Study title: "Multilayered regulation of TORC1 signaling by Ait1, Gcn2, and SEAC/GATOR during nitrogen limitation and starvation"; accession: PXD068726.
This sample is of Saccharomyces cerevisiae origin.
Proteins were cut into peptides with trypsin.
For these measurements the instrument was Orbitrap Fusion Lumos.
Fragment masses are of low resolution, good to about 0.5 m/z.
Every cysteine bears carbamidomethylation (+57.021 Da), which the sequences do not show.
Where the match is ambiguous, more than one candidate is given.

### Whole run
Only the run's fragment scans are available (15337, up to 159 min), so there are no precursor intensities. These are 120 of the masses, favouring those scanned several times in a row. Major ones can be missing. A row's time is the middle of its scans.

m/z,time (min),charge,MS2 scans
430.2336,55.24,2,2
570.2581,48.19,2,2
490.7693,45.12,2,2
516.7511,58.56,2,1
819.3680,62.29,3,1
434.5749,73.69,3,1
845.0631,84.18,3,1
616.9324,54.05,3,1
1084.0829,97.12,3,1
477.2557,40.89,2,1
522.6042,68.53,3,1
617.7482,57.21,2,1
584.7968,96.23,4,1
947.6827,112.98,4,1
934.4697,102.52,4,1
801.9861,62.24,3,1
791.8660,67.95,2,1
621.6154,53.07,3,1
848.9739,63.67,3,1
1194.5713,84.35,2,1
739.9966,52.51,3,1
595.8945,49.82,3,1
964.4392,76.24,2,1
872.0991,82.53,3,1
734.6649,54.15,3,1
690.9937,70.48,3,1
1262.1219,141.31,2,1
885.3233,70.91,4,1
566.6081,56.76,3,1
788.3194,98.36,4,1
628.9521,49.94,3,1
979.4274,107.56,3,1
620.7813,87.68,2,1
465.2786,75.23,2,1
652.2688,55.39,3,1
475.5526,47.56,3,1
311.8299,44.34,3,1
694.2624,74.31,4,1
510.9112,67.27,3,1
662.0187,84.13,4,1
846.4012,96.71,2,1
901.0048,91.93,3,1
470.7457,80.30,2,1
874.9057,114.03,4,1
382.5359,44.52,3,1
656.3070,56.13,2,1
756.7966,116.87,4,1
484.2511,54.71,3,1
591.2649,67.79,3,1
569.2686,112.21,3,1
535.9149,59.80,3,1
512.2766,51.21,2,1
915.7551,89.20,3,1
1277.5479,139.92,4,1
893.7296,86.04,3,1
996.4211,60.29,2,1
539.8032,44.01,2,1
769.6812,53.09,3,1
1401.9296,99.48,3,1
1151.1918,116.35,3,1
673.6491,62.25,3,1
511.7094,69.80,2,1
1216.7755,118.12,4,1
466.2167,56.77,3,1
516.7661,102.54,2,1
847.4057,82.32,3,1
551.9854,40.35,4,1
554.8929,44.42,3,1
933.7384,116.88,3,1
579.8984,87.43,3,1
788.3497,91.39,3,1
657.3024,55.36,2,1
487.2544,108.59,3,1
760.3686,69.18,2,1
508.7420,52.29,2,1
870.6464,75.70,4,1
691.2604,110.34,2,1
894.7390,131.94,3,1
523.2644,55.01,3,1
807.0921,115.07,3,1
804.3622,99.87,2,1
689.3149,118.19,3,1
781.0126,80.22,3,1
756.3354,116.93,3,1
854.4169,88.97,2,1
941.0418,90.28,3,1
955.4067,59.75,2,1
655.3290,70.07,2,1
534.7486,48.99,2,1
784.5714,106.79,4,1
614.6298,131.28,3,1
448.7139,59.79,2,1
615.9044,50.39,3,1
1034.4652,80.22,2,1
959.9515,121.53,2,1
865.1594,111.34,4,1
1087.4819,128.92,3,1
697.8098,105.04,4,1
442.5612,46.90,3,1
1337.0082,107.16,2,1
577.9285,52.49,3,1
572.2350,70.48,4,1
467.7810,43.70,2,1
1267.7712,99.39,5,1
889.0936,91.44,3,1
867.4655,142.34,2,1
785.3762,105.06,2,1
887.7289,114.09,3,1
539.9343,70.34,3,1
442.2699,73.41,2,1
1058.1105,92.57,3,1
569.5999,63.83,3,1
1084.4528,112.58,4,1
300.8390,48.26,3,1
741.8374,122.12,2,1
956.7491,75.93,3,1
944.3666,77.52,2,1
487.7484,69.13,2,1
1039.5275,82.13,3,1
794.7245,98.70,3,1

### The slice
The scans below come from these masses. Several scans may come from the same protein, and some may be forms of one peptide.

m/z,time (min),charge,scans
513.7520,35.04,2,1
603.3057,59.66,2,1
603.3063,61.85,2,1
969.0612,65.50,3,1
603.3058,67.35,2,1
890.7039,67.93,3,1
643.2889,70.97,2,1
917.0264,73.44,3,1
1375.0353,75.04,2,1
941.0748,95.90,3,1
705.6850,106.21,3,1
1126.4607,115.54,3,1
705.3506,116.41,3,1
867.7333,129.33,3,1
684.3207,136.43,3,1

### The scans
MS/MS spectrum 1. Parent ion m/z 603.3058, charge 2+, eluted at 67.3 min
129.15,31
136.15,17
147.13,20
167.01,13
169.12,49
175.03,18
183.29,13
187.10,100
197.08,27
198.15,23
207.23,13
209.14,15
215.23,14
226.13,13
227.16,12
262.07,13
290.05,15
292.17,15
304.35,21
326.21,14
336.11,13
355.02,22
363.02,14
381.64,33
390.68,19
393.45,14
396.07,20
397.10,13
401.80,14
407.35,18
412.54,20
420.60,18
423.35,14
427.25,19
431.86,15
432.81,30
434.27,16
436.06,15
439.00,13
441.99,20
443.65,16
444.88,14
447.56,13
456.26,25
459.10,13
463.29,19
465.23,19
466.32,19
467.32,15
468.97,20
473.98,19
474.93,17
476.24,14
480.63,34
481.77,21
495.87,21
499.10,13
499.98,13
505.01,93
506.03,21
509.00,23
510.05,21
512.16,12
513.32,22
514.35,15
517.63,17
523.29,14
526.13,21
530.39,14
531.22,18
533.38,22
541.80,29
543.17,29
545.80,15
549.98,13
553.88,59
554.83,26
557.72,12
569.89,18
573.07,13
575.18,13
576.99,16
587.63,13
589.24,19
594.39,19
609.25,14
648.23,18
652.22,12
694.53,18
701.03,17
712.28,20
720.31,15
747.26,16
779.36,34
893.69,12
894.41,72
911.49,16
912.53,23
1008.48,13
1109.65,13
Peak identities:
505.01 y9++ or y10-H3PO4++
169.12 a2
129.15 y1-H2O
543.17 y5
197.08 b2
355.02 y3 or a4
441.99 y4
147.13 y1
594.39 p-H2O++
911.49 y9-H3PO4
1008.48 y10-H3PO4
Top candidate: VPVSS[Phospho]ITSHAK, tentative; VPVS[Phospho]SITSHAK, tentative

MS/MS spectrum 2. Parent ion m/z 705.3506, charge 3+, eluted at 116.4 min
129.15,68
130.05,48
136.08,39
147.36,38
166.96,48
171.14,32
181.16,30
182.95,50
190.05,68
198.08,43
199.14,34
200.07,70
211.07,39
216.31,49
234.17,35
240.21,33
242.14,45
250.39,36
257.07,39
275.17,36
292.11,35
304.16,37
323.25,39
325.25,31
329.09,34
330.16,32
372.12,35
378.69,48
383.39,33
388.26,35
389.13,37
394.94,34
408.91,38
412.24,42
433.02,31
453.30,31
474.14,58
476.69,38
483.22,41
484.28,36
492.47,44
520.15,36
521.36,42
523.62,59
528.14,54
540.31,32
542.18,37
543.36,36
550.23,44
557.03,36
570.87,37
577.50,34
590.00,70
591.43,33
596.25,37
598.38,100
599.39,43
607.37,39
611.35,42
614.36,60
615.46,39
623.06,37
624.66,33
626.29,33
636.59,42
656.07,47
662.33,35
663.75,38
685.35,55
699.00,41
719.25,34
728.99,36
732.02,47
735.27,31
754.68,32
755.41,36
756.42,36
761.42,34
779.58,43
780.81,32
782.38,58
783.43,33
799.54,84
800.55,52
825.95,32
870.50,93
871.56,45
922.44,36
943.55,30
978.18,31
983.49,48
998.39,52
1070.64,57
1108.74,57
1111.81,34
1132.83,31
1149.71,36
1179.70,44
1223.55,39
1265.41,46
Peak identities:
598.38 y5
870.50 y8
799.54 y7
1070.64 y10
685.35 y6
800.55 y7 isotope
983.49 y9
656.07 b6
871.56 y8 isotope
492.47 y9++
599.39 y5 isotope
136.08 immonium Y
623.06 b11++
275.17 y2
388.26 y3 or b4
Top candidate: TNTATS[Phospho]PYQSLANSPLIQK, leaning; TNTAT[Phospho]SPYQSLANSPLIQK, doubtful

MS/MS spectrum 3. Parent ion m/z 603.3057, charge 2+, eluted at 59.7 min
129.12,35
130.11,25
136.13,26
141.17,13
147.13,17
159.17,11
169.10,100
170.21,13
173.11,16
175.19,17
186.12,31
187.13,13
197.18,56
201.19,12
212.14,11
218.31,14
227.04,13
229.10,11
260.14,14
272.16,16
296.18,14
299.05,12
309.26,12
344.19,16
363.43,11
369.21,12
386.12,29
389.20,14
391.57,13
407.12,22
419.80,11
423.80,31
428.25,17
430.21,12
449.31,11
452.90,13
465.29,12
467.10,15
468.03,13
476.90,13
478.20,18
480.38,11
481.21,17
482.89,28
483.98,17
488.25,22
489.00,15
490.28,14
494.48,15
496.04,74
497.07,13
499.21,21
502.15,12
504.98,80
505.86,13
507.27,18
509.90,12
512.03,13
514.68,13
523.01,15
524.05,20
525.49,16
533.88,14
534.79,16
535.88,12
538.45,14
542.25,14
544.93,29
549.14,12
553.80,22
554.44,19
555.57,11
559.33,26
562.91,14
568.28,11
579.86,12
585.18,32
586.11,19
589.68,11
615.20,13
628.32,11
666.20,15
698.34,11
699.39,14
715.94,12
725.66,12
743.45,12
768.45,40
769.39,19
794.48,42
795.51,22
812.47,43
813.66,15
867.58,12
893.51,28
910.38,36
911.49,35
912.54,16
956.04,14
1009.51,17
Peak identities:
169.10 a2
197.18 b2
812.47 y8-H3PO4
910.38 y8
129.12 y1-H2O
1009.51 y9
147.13 y1
813.66 y8-H3PO4 isotope
218.31 y2
296.18 b3
Top candidate: VPVSSITS[Phospho]HAK, leaning; VPVSSIT[Phospho]SHAK, doubtful

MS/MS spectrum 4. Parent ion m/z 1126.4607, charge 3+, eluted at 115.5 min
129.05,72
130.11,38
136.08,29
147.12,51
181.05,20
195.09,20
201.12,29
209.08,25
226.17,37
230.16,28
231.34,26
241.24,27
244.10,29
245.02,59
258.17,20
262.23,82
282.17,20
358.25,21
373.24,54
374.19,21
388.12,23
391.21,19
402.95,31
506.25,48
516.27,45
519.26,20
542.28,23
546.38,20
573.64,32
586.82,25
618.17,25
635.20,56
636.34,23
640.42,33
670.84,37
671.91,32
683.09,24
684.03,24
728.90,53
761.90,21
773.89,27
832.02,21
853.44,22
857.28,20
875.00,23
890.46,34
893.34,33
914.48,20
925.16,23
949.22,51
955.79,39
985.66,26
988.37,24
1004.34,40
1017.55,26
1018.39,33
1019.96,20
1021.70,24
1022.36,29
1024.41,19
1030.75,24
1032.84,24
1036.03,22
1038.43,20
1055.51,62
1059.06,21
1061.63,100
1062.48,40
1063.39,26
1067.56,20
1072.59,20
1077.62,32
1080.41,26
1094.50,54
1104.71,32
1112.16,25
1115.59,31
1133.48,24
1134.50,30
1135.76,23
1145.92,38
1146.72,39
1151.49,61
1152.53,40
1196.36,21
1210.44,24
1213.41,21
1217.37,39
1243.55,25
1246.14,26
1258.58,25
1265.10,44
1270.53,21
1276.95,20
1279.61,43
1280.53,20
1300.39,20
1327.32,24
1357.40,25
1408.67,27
Peak identities:
262.23 y2
129.05 y1-H2O
1151.49 y9
635.20 y5
147.12 y1
506.25 y4
1279.61 y10
1152.53 y9 isotope
893.34 y7
640.42 y10++
1022.36 y8
230.16 b2
1408.67 y11
985.66 b16++
1258.58 b21-H3PO4++
1133.48 y9-H2O
636.34 y5 isotope
1280.53 y10 isotope
391.21 y3
Top candidate: TQS[Phospho]SESRLY[Phospho]ELSAEDLEKEEEEEDEDK, doubtful; TQS[Phospho]S[Phospho]ESRLYELSAEDLEKEEEEEDEDK, doubtful; TQSS[Phospho]ESRLY[Phospho]ELSAEDLEKEEEEEDEDK, doubtful; TQSS[Phospho]ES[Phospho]RLYELSAEDLEKEEEEEDEDK, doubtful

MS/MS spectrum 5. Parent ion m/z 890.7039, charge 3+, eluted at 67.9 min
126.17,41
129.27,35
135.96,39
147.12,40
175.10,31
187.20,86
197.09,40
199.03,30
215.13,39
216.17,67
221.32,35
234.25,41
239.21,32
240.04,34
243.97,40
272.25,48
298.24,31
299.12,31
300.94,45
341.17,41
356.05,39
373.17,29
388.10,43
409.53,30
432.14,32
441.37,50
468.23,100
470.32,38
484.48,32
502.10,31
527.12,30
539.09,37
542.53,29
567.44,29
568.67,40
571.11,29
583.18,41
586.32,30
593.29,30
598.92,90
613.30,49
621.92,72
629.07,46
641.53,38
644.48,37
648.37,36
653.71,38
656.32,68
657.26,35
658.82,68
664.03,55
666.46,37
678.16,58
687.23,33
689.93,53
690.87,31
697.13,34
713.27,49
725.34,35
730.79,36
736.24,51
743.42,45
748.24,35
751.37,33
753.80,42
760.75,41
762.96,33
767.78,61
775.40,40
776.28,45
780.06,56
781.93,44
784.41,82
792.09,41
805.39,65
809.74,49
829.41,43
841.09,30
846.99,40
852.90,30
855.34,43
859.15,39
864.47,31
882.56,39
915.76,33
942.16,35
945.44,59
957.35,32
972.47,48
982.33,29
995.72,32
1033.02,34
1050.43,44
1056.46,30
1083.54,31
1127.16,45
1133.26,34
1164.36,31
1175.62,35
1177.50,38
Peak identities:
468.23 y4
187.20 a2
234.25 y2
792.09 y13++
147.12 y1
215.13 b2
748.24 y12++
725.34 y6
1164.36 y9
852.90 y23+++
Top candidate: ITSQGDLEADGSSDEET[Phospho]EQEPHSK selected as M+1, tentative; ITSQGDLEADGSS[Phospho]DEETEQEPHSK selected as M+1, doubtful; ITS[Phospho]QGDLEADGSSDEETEQEPHSK selected as M+1, doubtful; ITSQGDLEADGS[Phospho]SDEETEQEPHSK selected as M+1, doubtful

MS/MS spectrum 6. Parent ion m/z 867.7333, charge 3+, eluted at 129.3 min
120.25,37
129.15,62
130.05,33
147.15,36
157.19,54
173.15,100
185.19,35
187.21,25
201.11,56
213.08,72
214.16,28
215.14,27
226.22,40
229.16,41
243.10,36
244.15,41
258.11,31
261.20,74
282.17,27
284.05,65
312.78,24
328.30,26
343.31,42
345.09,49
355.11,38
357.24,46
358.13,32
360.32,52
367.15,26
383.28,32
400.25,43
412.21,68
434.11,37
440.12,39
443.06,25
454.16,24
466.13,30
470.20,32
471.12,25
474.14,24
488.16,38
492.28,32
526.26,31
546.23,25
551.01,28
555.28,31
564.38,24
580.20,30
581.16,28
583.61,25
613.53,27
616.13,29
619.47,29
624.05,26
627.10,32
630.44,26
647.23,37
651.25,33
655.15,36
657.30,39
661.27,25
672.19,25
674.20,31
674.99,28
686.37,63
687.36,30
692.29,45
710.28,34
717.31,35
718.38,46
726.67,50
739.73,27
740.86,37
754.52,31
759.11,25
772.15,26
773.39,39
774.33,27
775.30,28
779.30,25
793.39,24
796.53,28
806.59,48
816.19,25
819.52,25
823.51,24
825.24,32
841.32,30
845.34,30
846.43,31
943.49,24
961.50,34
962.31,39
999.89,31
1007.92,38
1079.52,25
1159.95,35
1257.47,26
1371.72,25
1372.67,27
Peak identities:
173.15 a2
261.20 y2
129.15 y1-H2O
201.11 b2
360.32 y3
692.29 b6
488.16 y4
120.25 immonium F
147.15 y1
717.31 y6
961.50 y8
846.43 y7
1372.67 y11
1257.47 y10
772.15 b14-H3PO4++
546.23 b5-NH3 or y9++
Top candidate: SIFSQEVVELPDS[Phospho]EDETQQVNK, fairly confident

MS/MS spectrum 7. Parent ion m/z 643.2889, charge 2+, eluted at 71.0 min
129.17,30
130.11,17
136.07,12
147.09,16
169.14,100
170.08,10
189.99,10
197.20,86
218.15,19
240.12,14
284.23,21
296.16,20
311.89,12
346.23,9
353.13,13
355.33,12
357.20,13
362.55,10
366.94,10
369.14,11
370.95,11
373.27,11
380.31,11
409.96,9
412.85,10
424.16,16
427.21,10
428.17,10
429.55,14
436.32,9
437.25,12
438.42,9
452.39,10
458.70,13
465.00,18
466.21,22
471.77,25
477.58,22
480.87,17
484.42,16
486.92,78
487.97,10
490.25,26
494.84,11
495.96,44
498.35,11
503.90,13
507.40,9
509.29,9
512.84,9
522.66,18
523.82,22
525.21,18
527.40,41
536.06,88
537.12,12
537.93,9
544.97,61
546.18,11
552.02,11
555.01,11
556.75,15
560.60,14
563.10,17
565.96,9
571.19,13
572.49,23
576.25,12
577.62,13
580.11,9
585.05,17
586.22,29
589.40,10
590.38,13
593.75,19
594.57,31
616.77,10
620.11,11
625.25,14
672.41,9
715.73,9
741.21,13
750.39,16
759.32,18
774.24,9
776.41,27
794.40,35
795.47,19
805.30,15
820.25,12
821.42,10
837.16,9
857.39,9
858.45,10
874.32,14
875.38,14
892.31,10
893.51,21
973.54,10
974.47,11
Peak identities:
169.14 a2
197.20 b2
486.92 y8-H2O++
544.97 y10-H3PO4++ or y9++
495.96 y8++
594.57 p-H3PO4++
296.16 b3
218.15 y2
525.21 y5-H3PO4
424.16 y4-H3PO4
147.09 y1
805.30 y7-H3PO4
355.33 y3 or a4
892.31 y8-H3PO4
452.39 b5-H3PO4 or y7++
Top candidate: VPVSS[Phospho]ITS[Phospho]HAK, tentative; VPVS[Phospho]SITS[Phospho]HAK, doubtful

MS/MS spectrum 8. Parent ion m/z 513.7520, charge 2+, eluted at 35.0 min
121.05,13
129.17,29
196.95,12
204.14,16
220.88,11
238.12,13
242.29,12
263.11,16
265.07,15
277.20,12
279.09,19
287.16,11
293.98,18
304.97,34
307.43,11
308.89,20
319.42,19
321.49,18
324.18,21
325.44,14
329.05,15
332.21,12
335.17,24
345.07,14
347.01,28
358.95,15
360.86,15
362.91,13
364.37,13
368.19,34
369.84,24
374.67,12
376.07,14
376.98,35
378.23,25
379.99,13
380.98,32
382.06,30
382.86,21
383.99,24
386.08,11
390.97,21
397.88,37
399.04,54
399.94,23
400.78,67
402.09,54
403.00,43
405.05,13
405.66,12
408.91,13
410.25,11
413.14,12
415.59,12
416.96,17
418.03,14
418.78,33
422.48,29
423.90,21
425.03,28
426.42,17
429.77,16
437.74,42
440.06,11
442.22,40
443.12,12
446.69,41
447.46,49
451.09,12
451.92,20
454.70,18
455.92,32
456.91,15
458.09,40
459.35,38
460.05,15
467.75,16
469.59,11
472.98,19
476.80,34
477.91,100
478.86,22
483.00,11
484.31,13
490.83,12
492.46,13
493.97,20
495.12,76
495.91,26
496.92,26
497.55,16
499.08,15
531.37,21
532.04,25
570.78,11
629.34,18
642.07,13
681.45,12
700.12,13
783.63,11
Peak identities:
399.04 b4-H3PO4
402.09 y4
397.88 b3
304.97 y3
496.92 b4
369.84 a3
629.34 y6
204.14 y2
379.99 b3-H2O
Top candidate: ET[Phospho]SVKPTGK, leaning; ETS[Phospho]VKPTGK, doubtful

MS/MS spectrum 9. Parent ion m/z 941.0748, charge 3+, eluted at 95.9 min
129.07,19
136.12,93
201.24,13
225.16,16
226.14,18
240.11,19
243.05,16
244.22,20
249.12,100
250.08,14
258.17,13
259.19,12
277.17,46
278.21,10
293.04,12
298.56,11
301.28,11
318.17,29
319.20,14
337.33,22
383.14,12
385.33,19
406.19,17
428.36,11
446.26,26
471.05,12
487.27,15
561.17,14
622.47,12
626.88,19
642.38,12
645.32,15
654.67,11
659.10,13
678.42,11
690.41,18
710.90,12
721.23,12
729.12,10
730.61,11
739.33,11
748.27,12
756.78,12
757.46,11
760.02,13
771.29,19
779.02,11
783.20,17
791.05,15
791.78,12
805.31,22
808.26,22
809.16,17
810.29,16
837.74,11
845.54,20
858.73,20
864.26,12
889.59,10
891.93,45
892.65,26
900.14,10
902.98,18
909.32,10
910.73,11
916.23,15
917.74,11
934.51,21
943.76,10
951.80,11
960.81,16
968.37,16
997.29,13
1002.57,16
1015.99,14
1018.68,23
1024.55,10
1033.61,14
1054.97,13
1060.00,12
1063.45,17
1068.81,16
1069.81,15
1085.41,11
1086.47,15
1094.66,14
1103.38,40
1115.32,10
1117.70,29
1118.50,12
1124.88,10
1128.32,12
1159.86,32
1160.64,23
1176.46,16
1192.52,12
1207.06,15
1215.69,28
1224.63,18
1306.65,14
Peak identities:
249.12 a2
136.12 immonium Y
277.17 b2
1103.38 y20-H3PO4++
1159.86 y21-H3PO4++
318.17 y4
446.26 y5
805.31 y8
934.51 y9
129.07 y1-H2O
690.41 y7
406.19 b3
1063.45 y10
968.37 y17++
1086.47 a9
561.17 y6
1192.52 y11
739.33 b6-H2O
Top candidate: LYELS[Phospho]AEDLEKEEEEEDEDKGGGK, confident

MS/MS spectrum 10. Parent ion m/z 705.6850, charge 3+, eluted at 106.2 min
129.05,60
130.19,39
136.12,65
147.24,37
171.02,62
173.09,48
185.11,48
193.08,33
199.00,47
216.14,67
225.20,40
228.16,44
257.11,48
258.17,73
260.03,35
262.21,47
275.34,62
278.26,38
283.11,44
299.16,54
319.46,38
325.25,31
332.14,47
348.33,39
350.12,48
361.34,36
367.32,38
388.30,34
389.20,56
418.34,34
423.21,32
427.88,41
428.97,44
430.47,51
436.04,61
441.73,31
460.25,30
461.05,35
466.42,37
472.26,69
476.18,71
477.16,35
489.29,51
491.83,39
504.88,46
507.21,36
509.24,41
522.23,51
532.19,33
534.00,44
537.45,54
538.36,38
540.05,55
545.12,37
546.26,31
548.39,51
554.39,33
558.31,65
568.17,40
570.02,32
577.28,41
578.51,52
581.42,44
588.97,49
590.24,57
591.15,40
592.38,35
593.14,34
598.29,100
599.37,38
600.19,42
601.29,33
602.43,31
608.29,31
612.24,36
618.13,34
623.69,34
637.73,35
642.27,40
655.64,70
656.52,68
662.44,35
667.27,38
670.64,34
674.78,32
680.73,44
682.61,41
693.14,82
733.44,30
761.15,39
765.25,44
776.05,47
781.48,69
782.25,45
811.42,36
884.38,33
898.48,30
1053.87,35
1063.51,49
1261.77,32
Peak identities:
598.29 y5
216.14 b2
136.12 immonium Y
275.34 y2
489.29 b5
1063.51 y9
765.25 y6
599.37 y5 isotope
147.24 y1
388.30 y3 or b4
Top candidate: TNTATSPYQSLANS[Phospho]PLIQK selected as M+1, fairly confident

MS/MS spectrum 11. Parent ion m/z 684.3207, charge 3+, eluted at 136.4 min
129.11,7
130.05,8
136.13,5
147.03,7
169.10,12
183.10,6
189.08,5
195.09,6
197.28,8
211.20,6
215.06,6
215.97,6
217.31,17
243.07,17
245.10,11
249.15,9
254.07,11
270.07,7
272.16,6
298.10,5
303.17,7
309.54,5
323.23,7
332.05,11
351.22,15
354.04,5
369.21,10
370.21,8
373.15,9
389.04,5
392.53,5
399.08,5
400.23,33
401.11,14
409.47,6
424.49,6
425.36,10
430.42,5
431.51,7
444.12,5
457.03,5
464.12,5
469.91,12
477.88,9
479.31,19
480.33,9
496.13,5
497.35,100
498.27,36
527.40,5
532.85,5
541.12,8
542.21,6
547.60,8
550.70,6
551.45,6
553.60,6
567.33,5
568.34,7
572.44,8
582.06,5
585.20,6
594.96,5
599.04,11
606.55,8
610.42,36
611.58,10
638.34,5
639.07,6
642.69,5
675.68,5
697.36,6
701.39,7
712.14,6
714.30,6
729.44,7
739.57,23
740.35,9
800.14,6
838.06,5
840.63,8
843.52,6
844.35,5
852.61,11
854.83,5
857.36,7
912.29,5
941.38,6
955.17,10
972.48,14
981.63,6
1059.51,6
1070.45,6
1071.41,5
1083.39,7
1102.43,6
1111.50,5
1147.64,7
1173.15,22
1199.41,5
Peak identities:
497.35 y5
498.27 y5 isotope
610.42 y6
400.23 y4
739.57 y7
479.31 y5-H2O
972.48 b9-H3PO4
245.10 b2
852.61 y8
611.58 y6 isotope
373.15 a4
249.15 y5++
303.17 y3
147.03 y1
941.38 b8
714.30 b7-H3PO4
843.52 b8-H3PO4
585.20 b6-H3PO4
1070.45 b9
981.63 y9
1199.41 b10
1071.41 b9 isotope
Top candidate: LMGVDS[Phospho]EEEEIELPPGVK, confident

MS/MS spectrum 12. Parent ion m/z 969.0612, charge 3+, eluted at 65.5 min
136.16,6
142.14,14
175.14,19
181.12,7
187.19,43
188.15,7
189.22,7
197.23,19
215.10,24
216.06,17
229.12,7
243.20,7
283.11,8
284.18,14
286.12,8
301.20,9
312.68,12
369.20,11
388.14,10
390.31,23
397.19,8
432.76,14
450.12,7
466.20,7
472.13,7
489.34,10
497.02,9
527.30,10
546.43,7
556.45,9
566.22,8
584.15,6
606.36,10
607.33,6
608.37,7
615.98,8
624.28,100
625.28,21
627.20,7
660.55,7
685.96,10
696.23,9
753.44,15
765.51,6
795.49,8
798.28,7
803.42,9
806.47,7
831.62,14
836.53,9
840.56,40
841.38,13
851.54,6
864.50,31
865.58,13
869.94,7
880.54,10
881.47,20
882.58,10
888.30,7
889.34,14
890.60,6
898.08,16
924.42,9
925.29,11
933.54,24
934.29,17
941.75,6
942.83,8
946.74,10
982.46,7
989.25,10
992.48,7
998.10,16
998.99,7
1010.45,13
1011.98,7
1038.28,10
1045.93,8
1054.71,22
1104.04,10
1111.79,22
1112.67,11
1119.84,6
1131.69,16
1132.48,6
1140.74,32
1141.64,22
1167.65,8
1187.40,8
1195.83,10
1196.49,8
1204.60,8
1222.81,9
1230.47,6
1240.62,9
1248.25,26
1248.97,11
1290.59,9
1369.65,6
Peak identities:
624.28 y5
187.19 a2
864.50 y7-NH3
215.10 b2
390.31 y3
625.28 y5 isotope
881.47 y7
197.23 b2-H2O
175.14 y1
898.08 b16++ or y23+++
753.44 y6
284.18 b3-H2O
865.58 y7-NH3 isotope
1010.45 y8
312.68 y5++
606.36 y5-H2O
882.58 y7 isotope
527.30 y4
556.45 y9++
1240.62 y10
286.12 y2-NH3
982.46 y17-H3PO4++
992.48 y8-H2O
1369.65 y11
Top candidate: ITSQGDLEADGS[Phospho]S[Phospho]DEETEQEPHSKR, fairly confident; ITS[Phospho]QGDLEADGS[Phospho]SDEETEQEPHSKR, doubtful; ITS[Phospho]QGDLEADGSS[Phospho]DEETEQEPHSKR, doubtful

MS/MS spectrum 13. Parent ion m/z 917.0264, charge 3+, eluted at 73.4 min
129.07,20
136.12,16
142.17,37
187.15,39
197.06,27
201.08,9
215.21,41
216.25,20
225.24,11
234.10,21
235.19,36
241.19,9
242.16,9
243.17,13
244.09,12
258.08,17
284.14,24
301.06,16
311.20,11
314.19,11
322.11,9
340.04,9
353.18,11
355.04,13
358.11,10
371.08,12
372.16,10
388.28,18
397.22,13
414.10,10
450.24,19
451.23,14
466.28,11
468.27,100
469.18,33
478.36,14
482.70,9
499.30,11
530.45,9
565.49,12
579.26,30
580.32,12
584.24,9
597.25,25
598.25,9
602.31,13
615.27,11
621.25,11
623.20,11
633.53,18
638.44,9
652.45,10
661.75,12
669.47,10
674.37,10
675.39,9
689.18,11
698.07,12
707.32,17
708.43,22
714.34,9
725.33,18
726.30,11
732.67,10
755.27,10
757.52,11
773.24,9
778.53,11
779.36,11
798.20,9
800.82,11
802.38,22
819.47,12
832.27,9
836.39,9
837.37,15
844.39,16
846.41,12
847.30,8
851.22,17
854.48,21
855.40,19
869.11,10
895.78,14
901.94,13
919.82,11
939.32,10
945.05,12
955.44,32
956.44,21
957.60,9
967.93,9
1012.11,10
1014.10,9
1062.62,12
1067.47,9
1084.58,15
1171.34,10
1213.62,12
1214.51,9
Compared with scan 12, the neutral mass is about 156.10 Da lighter. Shared peaks include scan 12's b2. Moved by the same mass: scan 12's y3 to 234.10 (y2 here), y5 to 468.27 (y4 here), y6 to 597.25 (y5 here), y7 to 725.33 (y6 here), y8 to 854.48 (y7 here).
Peak identities:
468.27 y4
215.21 b2
187.15 a2
469.18 y4 isotope
955.44 y8
597.25 y5
284.14 b3-H2O
234.10 y2
854.48 y7
956.44 y8 isotope
129.07 y1-H2O
450.24 y4-H2O
725.33 y6
707.32 y6-H2O
844.39 b8
1084.58 y9
837.37 y7-NH3
602.31 b6
1213.62 y10
353.18 y3-H2O
726.30 y6 isotope
598.25 y5 isotope
836.39 y7-H2O
584.24 b6-H2O
1067.47 y9-NH3
1214.51 y10 isotope
Top candidate: ITSQGDLEADGS[Phospho]S[Phospho]DEETEQEPHSK, confident

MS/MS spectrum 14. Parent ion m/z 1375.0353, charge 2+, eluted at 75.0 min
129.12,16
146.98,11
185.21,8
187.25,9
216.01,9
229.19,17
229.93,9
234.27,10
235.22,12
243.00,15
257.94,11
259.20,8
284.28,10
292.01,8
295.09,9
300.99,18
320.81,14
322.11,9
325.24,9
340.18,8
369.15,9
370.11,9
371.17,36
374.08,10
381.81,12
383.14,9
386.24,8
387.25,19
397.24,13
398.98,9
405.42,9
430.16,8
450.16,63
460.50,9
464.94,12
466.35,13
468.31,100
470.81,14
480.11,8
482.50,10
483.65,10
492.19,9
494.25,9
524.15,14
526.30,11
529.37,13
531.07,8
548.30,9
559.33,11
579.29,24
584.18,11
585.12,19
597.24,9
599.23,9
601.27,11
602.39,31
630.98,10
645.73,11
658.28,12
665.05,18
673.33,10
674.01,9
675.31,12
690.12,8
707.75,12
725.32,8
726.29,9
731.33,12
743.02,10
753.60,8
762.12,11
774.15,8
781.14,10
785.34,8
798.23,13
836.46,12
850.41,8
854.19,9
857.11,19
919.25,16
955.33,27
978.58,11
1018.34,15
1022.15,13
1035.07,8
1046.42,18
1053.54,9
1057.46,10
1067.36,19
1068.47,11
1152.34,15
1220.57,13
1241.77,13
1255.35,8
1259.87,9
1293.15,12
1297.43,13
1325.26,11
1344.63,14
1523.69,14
Peak identities:
468.31 y4
450.16 y4-H2O
371.17 y3
602.39 b6
955.33 y8
579.29 y5-H2O
585.12 b6-NH3
129.12 y1-H2O
146.98 y1
584.18 b6-H2O
284.28 b3-H2O
234.27 y2
187.25 a2
597.24 y5
430.16 b4
725.32 y6
Top candidate: ITSQGDLEADGS[Phospho]S[Phospho]DEETEQEPHSK, tentative; ITSQGDLEADGSS[Phospho]DEET[Phospho]EQEPHSK, doubtful; IT[Phospho]S[Phospho]QGDLEADGSSDEETEQEPHSK, doubtful; ITSQGDLEADGS[Phospho]SDEET[Phospho]EQEPHSK, doubtful

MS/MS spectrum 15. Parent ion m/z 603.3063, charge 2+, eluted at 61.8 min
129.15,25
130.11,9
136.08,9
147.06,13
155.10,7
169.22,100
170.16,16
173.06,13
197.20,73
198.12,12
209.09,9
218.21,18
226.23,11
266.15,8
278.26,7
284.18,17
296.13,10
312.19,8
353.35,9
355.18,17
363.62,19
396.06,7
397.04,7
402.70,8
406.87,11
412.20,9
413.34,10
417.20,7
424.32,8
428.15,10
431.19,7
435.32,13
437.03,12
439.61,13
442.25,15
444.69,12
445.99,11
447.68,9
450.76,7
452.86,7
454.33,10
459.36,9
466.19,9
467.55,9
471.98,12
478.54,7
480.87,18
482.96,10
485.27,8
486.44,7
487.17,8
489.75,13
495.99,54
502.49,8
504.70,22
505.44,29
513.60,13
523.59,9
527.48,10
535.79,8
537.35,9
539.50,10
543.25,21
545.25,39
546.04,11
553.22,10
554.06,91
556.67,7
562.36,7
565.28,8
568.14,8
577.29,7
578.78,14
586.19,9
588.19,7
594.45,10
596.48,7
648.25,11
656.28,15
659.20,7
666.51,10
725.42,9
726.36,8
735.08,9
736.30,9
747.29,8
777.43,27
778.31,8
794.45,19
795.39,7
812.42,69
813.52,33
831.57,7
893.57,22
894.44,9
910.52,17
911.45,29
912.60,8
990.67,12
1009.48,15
Peak identities:
169.22 a2
197.20 b2
812.42 y8-H3PO4
813.52 y8-H3PO4 isotope
911.45 y9-H3PO4
129.15 y1-H2O
543.25 y5
218.21 y2
910.52 y8
355.18 y3
656.28 y6
1009.48 y9
442.25 y4
147.06 y1
666.51 b7-H3PO4
594.45 p-H2O++
296.13 b3
412.20 y7++
725.42 y7-H3PO4
912.60 y9-H3PO4 isotope
565.28 b6-H3PO4
278.26 b3-H2O
Top candidate: VPVSS[Phospho]ITSHAK, fairly confident; VPVS[Phospho]SITSHAK, doubtful

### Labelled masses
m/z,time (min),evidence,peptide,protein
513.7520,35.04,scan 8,ET[Phospho]SVKPTGK (site uncertain),MDG1
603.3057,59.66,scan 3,VPVSSITS[Phospho]HAK (site uncertain),MDG1
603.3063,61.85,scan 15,VPVSS[Phospho]ITSHAK (site uncertain),MDG1
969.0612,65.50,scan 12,ITSQGDLEADGS[Phospho]S[Phospho]DEETEQEPHSKR (site uncertain),VTC2
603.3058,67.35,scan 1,VPVSS[Phospho]ITSHAK (site uncertain),MDG1
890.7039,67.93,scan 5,ITSQGDLEADGSSDEET[Phospho]EQEPHSK selected as M+1 (only a guess),"VTC2, if the peptide is right"
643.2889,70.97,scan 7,VPVSS[Phospho]ITS[Phospho]HAK (site uncertain),MDG1
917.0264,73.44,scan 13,ITSQGDLEADGS[Phospho]S[Phospho]DEETEQEPHSK,VTC2
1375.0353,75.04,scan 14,ITSQGDLEADGS[Phospho]S[Phospho]DEETEQEPHSK (site uncertain),VTC2
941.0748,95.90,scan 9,LYELS[Phospho]AEDLEKEEEEEDEDKGGGK,MDG1
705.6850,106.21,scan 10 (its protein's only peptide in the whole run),TNTATSPYQSLANS[Phospho]PLIQK selected as M+1,CDC16 (rests on one peptide)
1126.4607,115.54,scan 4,TQS[Phospho]SESRLY[Phospho]ELSAEDLEKEEEEEDEDK (only a guess),"MDG1, if the peptide is right"
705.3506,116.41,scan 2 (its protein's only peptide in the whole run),TNTATS[Phospho]PYQSLANSPLIQK (site uncertain),CDC16 (rests on one peptide)
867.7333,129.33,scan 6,SIFSQEVVELPDS[Phospho]EDETQQVNK,MDG1
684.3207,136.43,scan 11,LMGVDS[Phospho]EEEEIELPPGVK,VTC2

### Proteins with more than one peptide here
- Scans 1, 3, 6, 7, 8, 9 and 15: 4 peptides of Signal transduction protein MDG1 (MDG1, P53885). These scans cover residues 148-169, 229-252 and 284-303 of its 366 residues. Scan 4 may belong here too.
- Scans 11, 12, 13 and 14: 3 peptides of Vacuolar transporter chaperone complex subunit 2 (VTC2, P43585). These scans cover residues 604-628 and 652-669 of its 828 residues. Scan 5 may belong here too.